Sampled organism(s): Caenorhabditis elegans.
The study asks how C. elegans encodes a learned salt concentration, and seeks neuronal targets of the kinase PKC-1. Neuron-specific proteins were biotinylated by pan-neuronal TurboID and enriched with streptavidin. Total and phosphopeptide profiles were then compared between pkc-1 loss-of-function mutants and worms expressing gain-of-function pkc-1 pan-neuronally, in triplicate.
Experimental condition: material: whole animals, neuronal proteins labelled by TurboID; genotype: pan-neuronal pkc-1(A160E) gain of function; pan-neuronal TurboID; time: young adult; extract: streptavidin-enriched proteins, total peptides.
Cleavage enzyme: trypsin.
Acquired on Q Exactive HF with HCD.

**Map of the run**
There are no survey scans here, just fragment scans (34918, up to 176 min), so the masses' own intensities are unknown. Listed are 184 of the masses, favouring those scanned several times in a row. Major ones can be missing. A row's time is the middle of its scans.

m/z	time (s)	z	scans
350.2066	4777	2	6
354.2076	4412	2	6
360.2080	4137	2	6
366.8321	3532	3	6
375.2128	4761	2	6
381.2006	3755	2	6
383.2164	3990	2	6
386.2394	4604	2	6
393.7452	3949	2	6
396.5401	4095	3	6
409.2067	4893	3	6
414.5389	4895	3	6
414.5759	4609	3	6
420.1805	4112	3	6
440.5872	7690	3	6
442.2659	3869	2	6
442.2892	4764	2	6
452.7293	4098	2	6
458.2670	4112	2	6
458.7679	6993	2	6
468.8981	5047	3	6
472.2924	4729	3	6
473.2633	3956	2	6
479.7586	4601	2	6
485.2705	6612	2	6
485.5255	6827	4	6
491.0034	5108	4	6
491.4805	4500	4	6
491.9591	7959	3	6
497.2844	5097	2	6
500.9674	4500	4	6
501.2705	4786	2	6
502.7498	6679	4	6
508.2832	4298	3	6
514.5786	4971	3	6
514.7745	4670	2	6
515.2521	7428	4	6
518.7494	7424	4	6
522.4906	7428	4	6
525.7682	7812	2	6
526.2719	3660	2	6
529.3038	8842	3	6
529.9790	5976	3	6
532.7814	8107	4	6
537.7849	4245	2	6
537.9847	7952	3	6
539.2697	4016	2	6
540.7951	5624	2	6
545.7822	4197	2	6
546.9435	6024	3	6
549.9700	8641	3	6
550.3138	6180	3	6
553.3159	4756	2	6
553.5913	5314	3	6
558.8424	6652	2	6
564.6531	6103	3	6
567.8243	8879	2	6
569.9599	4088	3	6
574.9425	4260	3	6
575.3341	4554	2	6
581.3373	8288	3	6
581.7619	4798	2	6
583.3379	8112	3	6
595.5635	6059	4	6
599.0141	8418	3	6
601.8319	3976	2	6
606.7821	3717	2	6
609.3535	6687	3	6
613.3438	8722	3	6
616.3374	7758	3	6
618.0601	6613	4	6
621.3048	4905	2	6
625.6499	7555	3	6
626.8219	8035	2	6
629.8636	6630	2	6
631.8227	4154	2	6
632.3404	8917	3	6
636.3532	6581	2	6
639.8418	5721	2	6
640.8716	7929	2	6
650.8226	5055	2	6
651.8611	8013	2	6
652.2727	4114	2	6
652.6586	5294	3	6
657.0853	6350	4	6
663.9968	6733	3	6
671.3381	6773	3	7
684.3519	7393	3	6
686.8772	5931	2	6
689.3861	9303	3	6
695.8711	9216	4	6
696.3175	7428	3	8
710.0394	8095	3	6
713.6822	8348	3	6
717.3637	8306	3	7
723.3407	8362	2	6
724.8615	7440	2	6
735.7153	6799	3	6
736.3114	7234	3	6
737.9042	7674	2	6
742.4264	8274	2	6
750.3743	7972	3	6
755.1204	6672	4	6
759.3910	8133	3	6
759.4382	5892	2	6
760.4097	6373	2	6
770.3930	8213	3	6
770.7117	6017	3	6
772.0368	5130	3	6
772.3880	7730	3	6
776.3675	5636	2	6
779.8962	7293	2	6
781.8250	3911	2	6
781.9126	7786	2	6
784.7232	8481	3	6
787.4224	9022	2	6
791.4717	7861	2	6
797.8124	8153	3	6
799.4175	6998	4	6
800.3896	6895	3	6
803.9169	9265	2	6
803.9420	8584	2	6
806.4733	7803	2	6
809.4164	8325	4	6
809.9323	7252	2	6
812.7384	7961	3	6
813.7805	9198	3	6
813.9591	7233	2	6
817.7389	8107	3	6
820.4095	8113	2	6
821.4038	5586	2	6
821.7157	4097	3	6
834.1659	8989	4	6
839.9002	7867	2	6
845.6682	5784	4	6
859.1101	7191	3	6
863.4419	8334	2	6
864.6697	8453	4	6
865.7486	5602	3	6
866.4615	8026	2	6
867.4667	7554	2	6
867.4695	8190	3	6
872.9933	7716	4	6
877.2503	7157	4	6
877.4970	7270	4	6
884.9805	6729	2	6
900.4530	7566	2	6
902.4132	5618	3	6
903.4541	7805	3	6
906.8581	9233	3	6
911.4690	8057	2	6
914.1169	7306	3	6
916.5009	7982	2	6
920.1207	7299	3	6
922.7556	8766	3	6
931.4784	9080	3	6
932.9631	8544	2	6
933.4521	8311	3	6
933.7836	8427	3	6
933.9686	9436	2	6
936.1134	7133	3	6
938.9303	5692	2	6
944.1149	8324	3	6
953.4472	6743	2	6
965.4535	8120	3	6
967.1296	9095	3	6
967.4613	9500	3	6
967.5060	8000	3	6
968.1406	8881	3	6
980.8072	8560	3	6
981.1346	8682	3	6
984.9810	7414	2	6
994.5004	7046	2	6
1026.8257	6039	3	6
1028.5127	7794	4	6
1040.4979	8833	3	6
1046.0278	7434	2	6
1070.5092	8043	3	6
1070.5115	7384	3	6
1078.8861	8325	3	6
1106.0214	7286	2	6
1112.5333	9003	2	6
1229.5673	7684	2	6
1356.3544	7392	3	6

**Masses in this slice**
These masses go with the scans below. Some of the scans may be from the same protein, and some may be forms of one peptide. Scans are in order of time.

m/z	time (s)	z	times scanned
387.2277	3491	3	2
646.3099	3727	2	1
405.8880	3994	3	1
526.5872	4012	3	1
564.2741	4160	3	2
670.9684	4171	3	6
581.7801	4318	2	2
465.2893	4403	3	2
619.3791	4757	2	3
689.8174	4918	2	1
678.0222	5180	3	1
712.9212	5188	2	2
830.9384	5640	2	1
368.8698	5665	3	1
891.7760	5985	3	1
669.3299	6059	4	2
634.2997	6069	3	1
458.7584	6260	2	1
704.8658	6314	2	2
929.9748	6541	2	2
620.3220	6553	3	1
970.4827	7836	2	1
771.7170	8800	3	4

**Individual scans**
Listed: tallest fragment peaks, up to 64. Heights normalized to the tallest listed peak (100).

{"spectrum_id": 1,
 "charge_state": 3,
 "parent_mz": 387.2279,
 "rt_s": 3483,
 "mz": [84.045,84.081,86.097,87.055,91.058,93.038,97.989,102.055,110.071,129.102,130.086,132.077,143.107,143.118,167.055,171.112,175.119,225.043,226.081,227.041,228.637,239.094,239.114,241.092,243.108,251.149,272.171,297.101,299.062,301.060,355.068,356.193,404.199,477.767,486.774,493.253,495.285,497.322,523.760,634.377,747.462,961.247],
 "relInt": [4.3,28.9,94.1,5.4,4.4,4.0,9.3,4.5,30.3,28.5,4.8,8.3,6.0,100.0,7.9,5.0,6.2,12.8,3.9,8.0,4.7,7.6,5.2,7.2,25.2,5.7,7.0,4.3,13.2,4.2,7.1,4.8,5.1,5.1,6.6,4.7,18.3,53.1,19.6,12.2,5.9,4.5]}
Peptide call: GINQLHPKPR
Match probability: 0.99
Protein: Large ribosomal subunit protein uL30 (rpl-7, O01802)
Peak identities: 175.119 y1; 272.171 y2; 497.322 y4; 634.377 y5; 747.462 y6; 495.285 y8^2+; 171.112 b2; 486.774 y8-NH3^2+; 143.118 a2; 243.108 int(NQ); 251.149 int(LH); 356.193 int(INQ); 493.253 int(NQLH); 84.045 imm Q-NH3; 84.081 imm K-NH3; 86.097 imm L/I; 87.055 imm N; 110.071 imm H

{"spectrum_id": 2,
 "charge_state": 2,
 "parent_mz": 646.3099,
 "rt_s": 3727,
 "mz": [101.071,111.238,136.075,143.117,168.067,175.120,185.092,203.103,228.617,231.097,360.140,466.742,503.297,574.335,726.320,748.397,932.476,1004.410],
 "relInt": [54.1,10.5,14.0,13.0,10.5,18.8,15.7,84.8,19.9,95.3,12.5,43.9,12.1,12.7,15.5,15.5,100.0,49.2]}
Peptide call: TEEPSSSAGLSAR
Match probability: 0.99
Protein: MADF domain-containing protein (C06A6.2, H2KYH8)
Peak identities: 175.120 y1; 503.297 y5; 574.335 y6; 748.397 y8; 932.476 y10; 466.742 y10^2+; 231.097 b2; 360.140 b3; 203.103 a2; 185.092 int(PS)

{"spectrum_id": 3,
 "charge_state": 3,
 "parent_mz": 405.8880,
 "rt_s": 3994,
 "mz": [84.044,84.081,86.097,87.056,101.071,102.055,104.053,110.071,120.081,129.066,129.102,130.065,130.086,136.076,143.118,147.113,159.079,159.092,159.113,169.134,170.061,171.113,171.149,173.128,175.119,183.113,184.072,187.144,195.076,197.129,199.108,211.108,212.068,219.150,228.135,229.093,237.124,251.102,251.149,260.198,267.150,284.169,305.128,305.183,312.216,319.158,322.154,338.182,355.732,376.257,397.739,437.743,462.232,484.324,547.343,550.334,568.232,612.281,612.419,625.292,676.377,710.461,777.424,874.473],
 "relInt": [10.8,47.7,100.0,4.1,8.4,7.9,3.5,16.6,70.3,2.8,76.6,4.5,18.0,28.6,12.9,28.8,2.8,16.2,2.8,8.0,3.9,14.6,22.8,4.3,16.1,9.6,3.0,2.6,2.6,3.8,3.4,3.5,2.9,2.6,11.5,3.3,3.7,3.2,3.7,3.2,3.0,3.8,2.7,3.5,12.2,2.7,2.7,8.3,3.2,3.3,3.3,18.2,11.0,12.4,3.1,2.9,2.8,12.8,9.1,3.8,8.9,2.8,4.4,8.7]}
Peptide call: LNNPTGGWTKK
Match probability: 0.99
Protein: Large ribosomal subunit protein uL30 (rpl-7, O01802)
Peak identities: 147.113 y1; 376.257 y3; 676.377 y6; 777.424 y7; 874.473 y8; 437.743 y8^2+; 228.135 b2; 129.102 y1-H2O; 130.086 y1-NH3; 211.108 b2-NH3; 84.081 imm K-NH3; 86.097 imm L/I; 87.056 imm N; 159.092 imm W

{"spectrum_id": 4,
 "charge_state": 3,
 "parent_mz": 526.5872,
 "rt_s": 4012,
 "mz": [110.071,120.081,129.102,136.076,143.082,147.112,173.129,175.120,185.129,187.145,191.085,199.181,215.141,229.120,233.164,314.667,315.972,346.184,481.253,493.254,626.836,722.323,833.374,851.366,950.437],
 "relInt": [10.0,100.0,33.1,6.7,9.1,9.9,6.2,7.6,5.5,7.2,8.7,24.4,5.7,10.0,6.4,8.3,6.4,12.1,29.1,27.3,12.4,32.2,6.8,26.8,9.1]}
Peptide call: KTNHFVEGGDFGNR
Match probability: 0.99
Protein: Large ribosomal subunit protein uL30 (rpl-7, O01802)
Peak identities: 175.120 y1; 346.184 y3; 493.254 y4; 722.323 y7; 851.366 y8; 950.437 y9; 481.253 b4; 314.667 b5^2+; 229.120 int(VE); 110.071 imm H; 120.081 imm F

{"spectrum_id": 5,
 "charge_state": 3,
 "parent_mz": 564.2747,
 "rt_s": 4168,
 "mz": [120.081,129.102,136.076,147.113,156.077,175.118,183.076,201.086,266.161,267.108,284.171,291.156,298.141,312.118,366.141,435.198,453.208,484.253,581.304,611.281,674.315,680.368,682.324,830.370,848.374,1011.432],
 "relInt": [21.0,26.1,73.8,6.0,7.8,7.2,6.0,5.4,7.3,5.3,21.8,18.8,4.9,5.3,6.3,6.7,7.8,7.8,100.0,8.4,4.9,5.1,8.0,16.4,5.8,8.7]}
Peptide call: EAEAKGDFYVPAEHK
Match probability: 0.99
Protein: Large ribosomal subunit protein uL30 (rpl-7, O01802)
Peak identities: 147.113 y1; 284.171 y2; 484.253 y4; 581.304 y5; 291.156 y5^2+; 680.368 y6; 201.086 b2; 848.374 b8; 1011.432 b9; 129.102 y1-H2O; 266.161 y2-H2O; 183.076 b2-H2O; 312.118 b3-H2O; 830.370 b8-H2O; 267.108 int(EH); 298.141 int(PAE); 435.198 int(PAEH); 120.081 imm F; 136.076 imm Y

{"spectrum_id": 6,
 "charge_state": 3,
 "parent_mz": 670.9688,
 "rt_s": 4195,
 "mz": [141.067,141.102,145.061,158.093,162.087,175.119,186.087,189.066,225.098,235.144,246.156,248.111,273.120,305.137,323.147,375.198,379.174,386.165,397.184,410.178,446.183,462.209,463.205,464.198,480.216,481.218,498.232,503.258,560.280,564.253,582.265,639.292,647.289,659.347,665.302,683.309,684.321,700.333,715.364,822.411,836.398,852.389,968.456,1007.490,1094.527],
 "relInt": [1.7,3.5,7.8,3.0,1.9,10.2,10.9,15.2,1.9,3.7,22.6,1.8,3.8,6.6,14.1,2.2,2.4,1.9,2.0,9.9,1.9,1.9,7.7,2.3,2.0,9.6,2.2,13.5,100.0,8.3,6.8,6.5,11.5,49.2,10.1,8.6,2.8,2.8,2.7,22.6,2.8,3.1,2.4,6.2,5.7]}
Peptide call: no confident match

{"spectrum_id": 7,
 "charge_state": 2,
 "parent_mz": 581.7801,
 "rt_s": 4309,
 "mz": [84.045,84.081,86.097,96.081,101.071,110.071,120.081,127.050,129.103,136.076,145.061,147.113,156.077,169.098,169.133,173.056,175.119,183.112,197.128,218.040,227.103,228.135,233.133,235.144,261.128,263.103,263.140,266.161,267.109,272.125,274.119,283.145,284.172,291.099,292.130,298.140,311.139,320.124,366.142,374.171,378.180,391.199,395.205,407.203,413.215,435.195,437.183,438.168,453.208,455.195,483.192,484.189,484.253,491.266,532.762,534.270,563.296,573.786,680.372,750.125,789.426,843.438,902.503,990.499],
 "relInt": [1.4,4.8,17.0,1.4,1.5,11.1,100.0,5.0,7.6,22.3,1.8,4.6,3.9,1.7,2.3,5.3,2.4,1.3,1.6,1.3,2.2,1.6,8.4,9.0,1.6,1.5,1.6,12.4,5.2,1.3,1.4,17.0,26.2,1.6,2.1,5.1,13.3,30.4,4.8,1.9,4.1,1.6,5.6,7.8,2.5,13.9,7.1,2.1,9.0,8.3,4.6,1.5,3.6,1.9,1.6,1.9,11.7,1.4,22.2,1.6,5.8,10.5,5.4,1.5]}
Compared with scan 5, this peptide measures about 528.26 Da lighter. Shared peaks include that scan's y1, y2, y4 and y6. Moved by the same mass: scan 5's b8 to 320.124 (b3 here).
Peptide call: GDFYVPAEHK
Match probability: 0.99
Protein: Large ribosomal subunit protein uL30 (rpl-7, O01802)
Peak identities: 147.113 y1; 284.172 y2; 413.215 y3; 484.253 y4; 680.372 y6; 843.438 y7; 990.499 y8; 173.056 b2; 320.124 b3; 483.192 b4; 129.103 y1-H2O; 266.161 y2-H2O; 395.205 y3-H2O; 563.296 y5-H2O; 145.061 a2; 292.130 a3; 455.195 a4; 169.098 int(PA); 169.133 int(VP-CO); 197.128 int(VP); 235.144 int(YV-CO); 263.103 int(DF); 263.140 int(YV); 267.109 int(EH); 283.145 int(FY-CO); 298.140 int(PAE); 311.139 int(FY); 84.045 imm E-H2O; 84.081 imm K-NH3; 110.071 imm H; 120.081 imm F; 136.076 imm Y

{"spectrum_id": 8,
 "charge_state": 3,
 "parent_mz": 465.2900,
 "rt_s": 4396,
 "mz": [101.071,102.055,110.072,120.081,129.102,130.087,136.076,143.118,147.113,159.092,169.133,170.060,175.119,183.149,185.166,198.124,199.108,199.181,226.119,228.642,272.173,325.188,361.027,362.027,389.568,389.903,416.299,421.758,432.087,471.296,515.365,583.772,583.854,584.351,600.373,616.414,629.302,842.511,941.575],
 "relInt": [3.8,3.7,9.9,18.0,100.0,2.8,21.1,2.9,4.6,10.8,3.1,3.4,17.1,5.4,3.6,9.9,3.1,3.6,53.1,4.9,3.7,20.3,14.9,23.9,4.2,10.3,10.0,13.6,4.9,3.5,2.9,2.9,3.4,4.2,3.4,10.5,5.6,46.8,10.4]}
Peptide call: KVPQVPETVLKR
Match probability: 0.99
Protein: Large ribosomal subunit protein uL30 (rpl-7, O01802)
Peak identities: 175.119 y1; 416.299 y3; 515.365 y4; 616.414 y5; 842.511 y7; 421.758 y7^2+; 941.575 y8; 471.296 y8^2+; 583.854 y10^2+; 389.568 y10^3+; 325.188 int(VPQ); 101.071 imm Q; 102.055 imm E; 584.351 y10^2+ isotope

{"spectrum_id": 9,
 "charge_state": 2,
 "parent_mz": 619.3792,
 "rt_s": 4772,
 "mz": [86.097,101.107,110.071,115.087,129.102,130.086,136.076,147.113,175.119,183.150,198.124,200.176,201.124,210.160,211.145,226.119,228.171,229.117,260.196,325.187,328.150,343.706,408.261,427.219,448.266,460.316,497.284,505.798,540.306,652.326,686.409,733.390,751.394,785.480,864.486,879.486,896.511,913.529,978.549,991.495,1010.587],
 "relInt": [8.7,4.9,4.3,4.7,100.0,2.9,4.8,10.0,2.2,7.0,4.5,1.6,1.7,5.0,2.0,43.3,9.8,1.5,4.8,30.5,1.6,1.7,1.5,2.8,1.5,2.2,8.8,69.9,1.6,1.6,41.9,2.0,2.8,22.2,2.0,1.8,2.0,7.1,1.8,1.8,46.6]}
Relative to scan 8, this peptide measures about 156.10 Da lighter. Shifted by that mass, divided by the ion's charge: scan 8's y3 to 260.196 (y2 here), y5 to 460.316 (y4 here), y7 to 686.409 (y6 here), y7^2+ to 343.706 (y6^2+ here), y8 to 785.480 (y7 here).
Peptide call: KVPQVPETVLK
Match probability: 0.99
Protein: Large ribosomal subunit protein uL30 (rpl-7, O01802)
Peak identities: 147.113 y1; 260.196 y2; 460.316 y4; 686.409 y6; 343.706 y6^2+; 785.480 y7; 913.529 y8; 1010.587 y9; 505.798 y9^2+; 228.171 b2; 879.486 b8; 978.549 b9; 129.102 y1-H2O; 130.086 y1-NH3; 896.511 y8-NH3; 448.266 y8-H2O^2+; 497.284 y9-NH3^2+; 210.160 b2-H2O; 211.145 b2-NH3; 101.107 a1; 200.176 a2; 198.124 int(PQ-CO); 201.124 int(TV); 226.119 int(PQ); 325.187 int(VPQ); 328.150 int(PET); 427.219 int(VPET); 540.306 int(PETVL); 652.326 int(PQVPET); 86.097 imm L/I

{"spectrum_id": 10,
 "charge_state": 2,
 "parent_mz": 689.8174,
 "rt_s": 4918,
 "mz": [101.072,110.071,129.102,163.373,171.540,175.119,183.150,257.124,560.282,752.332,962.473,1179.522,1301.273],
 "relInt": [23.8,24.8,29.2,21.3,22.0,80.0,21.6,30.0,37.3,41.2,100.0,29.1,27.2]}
Peptide call: QAGC[+57.0215]PLYMGPER
Match probability: 0.90
Protein: Dual specificity mitogen-activated protein kinase kinase mek-1 (mek-1, Q21307)
Peak identities: 175.119 y1; 752.332 y6; 962.473 y8; 1179.522 y10; 257.124 b3; 101.072 a1

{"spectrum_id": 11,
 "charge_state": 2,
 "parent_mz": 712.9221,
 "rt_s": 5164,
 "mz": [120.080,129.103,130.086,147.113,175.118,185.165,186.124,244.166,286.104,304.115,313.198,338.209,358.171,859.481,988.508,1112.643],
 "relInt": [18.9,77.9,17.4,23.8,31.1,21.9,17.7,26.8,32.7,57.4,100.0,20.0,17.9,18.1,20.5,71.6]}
Peptide call: not identified

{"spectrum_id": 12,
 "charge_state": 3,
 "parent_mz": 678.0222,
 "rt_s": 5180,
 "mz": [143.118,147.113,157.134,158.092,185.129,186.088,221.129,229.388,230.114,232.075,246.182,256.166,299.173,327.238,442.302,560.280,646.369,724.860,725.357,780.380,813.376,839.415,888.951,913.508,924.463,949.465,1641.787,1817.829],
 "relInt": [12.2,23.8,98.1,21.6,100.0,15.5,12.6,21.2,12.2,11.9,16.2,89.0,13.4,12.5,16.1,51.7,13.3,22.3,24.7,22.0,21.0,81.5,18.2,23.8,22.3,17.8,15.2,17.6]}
Peptide call: ALAVTQGGC[+57.0215]LISGGRDETVK
Match probability: 0.90
Protein: Ubiquitin fusion degradation protein 3 homolog (ufd-3, G5EES6)
Peak identities: 147.113 y1; 246.182 y2; 724.860 y14^2+; 839.415 y16^2+; 888.951 y17^2+; 924.463 y18^2+; 185.129 b2; 256.166 b3; 780.380 y15-NH3^2+; 157.134 a2; 158.092 int(QG-CO); 186.088 int(QG); 230.114 int(TQ); 725.357 y14^2+ isotope

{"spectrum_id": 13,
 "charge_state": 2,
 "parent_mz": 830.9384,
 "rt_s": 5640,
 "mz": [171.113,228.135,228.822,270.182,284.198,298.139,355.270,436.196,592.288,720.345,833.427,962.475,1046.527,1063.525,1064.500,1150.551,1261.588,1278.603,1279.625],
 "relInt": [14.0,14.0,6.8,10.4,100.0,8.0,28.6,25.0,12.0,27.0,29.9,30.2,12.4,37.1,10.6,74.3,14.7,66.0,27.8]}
Peptide call: LGLVQSTEIQGVC[+57.0215]TR
Match probability: 0.99
Protein: CC domain-containing protein (CELE_Y51H7C.13, A0A7R9SVJ0)
Peak identities: 436.196 y3; 592.288 y5; 720.345 y6; 833.427 y7; 962.475 y8; 1063.525 y9; 1150.551 y10; 1278.603 y11; 171.113 b2; 284.198 b3; 1261.588 y11-NH3; 228.135 int(VQ); 270.182 int(GLV)

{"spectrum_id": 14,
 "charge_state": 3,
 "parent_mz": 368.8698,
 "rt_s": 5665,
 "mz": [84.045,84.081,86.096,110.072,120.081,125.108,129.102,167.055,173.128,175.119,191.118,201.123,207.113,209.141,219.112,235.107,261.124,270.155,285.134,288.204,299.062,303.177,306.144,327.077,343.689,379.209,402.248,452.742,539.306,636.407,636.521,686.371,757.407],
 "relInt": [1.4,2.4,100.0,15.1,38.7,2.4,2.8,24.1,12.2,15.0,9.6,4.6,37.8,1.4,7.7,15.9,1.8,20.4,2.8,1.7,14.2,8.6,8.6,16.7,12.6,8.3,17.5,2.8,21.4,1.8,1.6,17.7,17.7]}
Peptide call: LSFAFHVQR
Match probability: 0.99
Protein: Probable rho GDP-dissociation inhibitor (rhi-1, Q20496)
Peak identities: 175.119 y1; 303.177 y2; 402.248 y3; 539.306 y4; 270.155 y4^2+; 686.371 y5; 343.689 y5^2+; 757.407 y6; 379.209 y6^2+; 452.742 y7^2+; 201.123 b2; 173.128 a2; 191.118 int(FA-CO); 207.113 int(SF-CO); 219.112 int(FA); 235.107 int(SF); 285.134 int(FH); 306.144 int(SFA); 84.045 imm Q-NH3; 86.096 imm L/I; 110.072 imm H; 120.081 imm F

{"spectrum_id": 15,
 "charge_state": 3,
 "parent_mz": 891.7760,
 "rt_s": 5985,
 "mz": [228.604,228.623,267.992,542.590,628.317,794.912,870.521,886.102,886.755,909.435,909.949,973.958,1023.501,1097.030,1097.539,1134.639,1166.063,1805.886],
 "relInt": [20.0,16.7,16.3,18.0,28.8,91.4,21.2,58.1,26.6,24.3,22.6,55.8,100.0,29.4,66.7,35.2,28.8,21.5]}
Peptide call: KTNHFVEGGDFGNREDQINNLLR
Match probability: 0.90
Protein: Large ribosomal subunit protein uL30 (rpl-7, O01802)
Peak identities: 870.521 y7; 794.912 y13^2+; 909.435 y16^2+; 973.958 y17^2+; 1023.501 y18^2+; 1097.030 y19^2+; 628.317 b5; 1097.539 y9-NH3; 886.102 precursor-NH3^3+

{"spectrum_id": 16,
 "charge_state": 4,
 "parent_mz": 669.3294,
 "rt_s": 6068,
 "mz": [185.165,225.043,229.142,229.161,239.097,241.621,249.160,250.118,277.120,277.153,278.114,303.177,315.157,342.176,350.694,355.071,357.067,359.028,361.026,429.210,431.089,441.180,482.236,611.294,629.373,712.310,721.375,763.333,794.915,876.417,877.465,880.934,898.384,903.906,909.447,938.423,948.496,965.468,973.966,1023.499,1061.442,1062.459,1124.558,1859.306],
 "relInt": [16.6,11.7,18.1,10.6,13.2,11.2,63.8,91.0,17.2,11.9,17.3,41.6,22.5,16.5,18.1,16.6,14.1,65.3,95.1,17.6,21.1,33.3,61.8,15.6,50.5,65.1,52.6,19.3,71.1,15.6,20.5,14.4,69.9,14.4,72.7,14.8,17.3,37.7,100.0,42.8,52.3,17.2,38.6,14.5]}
Compared with scan 15, this peptide measures about 0.98 Da heavier. Shared peaks include that scan's y13^2+, y16^2+, y17^2+ and y18^2+.
Peptide call: KTN[+0.9840]HFVEGGDFGNREDQINNLLR
Match probability: 0.85
Could also be: anything else (0.15)
Protein: Large ribosomal subunit protein uL30 (rpl-7, O01802)
Peak identities: 629.373 y5; 721.375 y12^2+; 794.915 y13^2+; 880.934 y15^2+; 909.447 y16^2+; 973.966 y17^2+; 1023.499 y18^2+; 482.236 b4; 241.621 b4^2+; 315.157 b5^2+; 429.210 b7^2+; 611.294 b5-H2O; 342.176 int(INN)

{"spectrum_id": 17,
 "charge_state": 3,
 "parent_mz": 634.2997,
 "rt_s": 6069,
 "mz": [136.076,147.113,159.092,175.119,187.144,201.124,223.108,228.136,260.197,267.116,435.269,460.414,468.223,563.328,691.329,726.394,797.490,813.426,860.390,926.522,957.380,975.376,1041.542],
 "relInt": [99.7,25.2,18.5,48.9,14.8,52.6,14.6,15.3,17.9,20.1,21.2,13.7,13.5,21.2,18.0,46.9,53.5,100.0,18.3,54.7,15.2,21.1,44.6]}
Peptide call: EKGGNC[+57.0215]DVDISYQFLR
Match probability: 0.90
Protein: Tryptophan--tRNA ligase, cytoplasmic (wars-1, G5EDY2)
Peak identities: 175.119 y1; 435.269 y3; 563.328 y4; 726.394 y5; 813.426 y6; 926.522 y7; 1041.542 y8; 975.376 b9; 468.223 b5-H2O; 957.380 b9-H2O; 201.124 int(IS); 136.076 imm Y

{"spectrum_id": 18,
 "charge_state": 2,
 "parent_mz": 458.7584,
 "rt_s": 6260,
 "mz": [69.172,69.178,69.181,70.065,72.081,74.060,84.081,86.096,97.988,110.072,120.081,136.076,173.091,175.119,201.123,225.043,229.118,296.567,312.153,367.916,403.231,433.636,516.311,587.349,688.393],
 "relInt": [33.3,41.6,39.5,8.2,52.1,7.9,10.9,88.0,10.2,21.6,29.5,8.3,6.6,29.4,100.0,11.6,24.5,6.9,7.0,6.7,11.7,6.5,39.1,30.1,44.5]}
Peptide call: DLTAILDR
Match probability: 0.99
Protein: Tryptophan--tRNA ligase, cytoplasmic (wars-1, G5EDY2)
Peak identities: 175.119 y1; 403.231 y3; 516.311 y4; 587.349 y5; 688.393 y6; 229.118 b2; 312.153 b3-H2O; 201.123 a2; 173.091 int(TA); 74.060 imm T; 86.096 imm L/I

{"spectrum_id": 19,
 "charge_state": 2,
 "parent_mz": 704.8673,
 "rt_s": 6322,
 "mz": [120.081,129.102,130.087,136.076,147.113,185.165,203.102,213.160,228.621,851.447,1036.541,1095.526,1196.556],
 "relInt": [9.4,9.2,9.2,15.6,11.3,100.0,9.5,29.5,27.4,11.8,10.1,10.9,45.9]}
Peptide call: LVTDETVEEFVK
Match probability: 0.75
Could also be: anything else (0.25)
Protein: Tryptophan--tRNA ligase, cytoplasmic (wars-1, G5EDY2), if the peptide is right
Peak identities: 147.113 y1; 851.447 y7; 1095.526 y9; 1196.556 y10; 213.160 b2; 129.102 y1-H2O; 130.087 y1-NH3; 185.165 a2; 120.081 imm F

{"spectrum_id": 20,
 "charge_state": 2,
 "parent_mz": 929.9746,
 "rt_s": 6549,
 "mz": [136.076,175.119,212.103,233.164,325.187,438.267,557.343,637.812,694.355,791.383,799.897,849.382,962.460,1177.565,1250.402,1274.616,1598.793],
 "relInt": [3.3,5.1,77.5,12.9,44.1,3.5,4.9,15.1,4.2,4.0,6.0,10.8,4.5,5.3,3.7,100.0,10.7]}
Peptide call: LFPNLPSQIQC[+57.0215]SEAVR
Match probability: 0.90
Protein: CC domain-containing protein (CELE_Y51H7C.13, A0A7R9SVJ0)
Peak identities: 175.119 y1; 849.382 y7; 962.460 y8; 1177.565 y10; 1274.616 y11; 637.812 y11^2+; 694.355 y12^2+; 1598.793 y14; 799.897 y14^2+; 791.383 y14-NH3^2+; 233.164 a2; 212.103 int(PN); 325.187 int(PNL)

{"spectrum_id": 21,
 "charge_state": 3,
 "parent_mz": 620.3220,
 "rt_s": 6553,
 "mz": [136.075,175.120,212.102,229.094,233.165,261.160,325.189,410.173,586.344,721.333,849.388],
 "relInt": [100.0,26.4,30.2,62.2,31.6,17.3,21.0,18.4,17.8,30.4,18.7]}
Peptide call: LFPNLPSQIQC[+57.0215]SEAVR
Match probability: 0.90
Protein: CC domain-containing protein (CELE_Y51H7C.13, A0A7R9SVJ0)
Peak identities: 175.120 y1; 721.333 y6; 849.388 y7; 261.160 b2; 233.165 a2; 325.189 int(PNL)

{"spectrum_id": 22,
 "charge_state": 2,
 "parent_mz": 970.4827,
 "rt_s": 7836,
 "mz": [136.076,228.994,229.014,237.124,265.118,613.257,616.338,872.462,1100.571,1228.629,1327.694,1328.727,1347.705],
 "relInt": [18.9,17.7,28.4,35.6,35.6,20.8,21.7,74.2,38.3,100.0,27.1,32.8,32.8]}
Peptide call: TYANYVQDIQQAAEGLR
Match probability: 0.90
Protein: MFS domain-containing protein (CELE_Y69E1A.1, Q9XW39)
Peak identities: 616.338 y6; 872.462 y8; 1100.571 y10; 1228.629 y11; 1327.694 y12; 265.118 b2; 613.257 b5; 237.124 a2; 136.076 imm Y

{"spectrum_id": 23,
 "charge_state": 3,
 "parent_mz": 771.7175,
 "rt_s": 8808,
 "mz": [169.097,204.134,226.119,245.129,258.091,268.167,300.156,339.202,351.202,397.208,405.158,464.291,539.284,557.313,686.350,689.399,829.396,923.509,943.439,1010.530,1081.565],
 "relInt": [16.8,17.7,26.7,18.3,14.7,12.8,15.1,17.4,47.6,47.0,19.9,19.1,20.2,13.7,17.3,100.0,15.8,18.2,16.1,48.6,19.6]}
Peptide call: AAFPAVEAAPC[+57.0215]FASSFPQIFGK
Match probability: 0.90
Protein: Tryptophan--tRNA ligase, cytoplasmic (wars-1, G5EDY2)
Peak identities: 204.134 y2; 351.202 y3; 464.291 y4; 689.399 y6; 923.509 y8; 1010.530 y9; 1081.565 y10; 557.313 b6; 686.350 b7; 169.097 int(PA); 226.119 int(PQ); 245.129 int(FP); 258.091 int(PC[+57.0215]); 268.167 int(PAV); 300.156 int(AVE); 339.202 int(PQI); 397.208 int(PAVE); 405.158 int(PC[+57.0215]F); 539.284 int(PAVEAA)

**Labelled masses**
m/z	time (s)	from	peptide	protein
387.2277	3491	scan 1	GINQLHPKPR	rpl-7
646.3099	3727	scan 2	TEEPSSSAGLSAR	C06A6.2
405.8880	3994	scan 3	LNNPTGGWTKK	rpl-7
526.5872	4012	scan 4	KTNHFVEGGDFGNR	rpl-7
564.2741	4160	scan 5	EAEAKGDFYVPAEHK	rpl-7
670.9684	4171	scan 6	unassigned	-
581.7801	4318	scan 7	GDFYVPAEHK	rpl-7
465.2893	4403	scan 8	KVPQVPETVLKR	rpl-7
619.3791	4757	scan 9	KVPQVPETVLK	rpl-7
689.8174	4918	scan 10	QAGC[+57.0215]PLYMGPER	mek-1
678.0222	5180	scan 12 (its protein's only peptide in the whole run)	ALAVTQGGC[+57.0215]LISGGRDETVK	ufd-3 (rests on one peptide)
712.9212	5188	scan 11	unassigned	-
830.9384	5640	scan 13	LGLVQSTEIQGVC[+57.0215]TR	CC domain-containing protein (A0A7R9SVJ0)
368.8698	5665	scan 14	LSFAFHVQR	rhi-1
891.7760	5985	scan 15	KTNHFVEGGDFGNREDQINNLLR	rpl-7
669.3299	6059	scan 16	KTN[+0.9840]HFVEGGDFGNREDQINNLLR	rpl-7
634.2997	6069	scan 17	EKGGNC[+57.0215]DVDISYQFLR	wars-1
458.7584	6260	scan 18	DLTAILDR	wars-1
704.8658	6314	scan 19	LVTDETVEEFVK (uncertain)	wars-1, if the peptide is right
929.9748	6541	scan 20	LFPNLPSQIQC[+57.0215]SEAVR	CC domain-containing protein (A0A7R9SVJ0)
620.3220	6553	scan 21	LFPNLPSQIQC[+57.0215]SEAVR	CC domain-containing protein (A0A7R9SVJ0)
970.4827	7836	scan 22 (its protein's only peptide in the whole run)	TYANYVQDIQQAAEGLR	MFS domain-containing protein (Q9XW39) (rests on one peptide)
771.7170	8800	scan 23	AAFPAVEAAPC[+57.0215]FASSFPQIFGK	wars-1

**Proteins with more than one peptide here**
- Scans 1, 3, 4, 5, 7, 8, 9, 15 and 16: 8 peptides of Large ribosomal subunit protein uL30 (rpl-7, O01802). These scans cover residues 6-17, 70-84, 93-102 and 209-241 of its 244 residues.
- Scans 13, 20 and 21: 2 peptides of CC domain-containing protein (CELE_Y51H7C.13, A0A7R9SVJ0). These scans cover residues 296-326 of its 393 residues.
- Scans 17, 18 and 23: 3 peptides of Tryptophan--tRNA ligase, cytoplasmic (wars-1, G5EDY2). These scans cover residues 91-98, 225-246 and 336-351 of its 417 residues. Scan 19 may belong here too.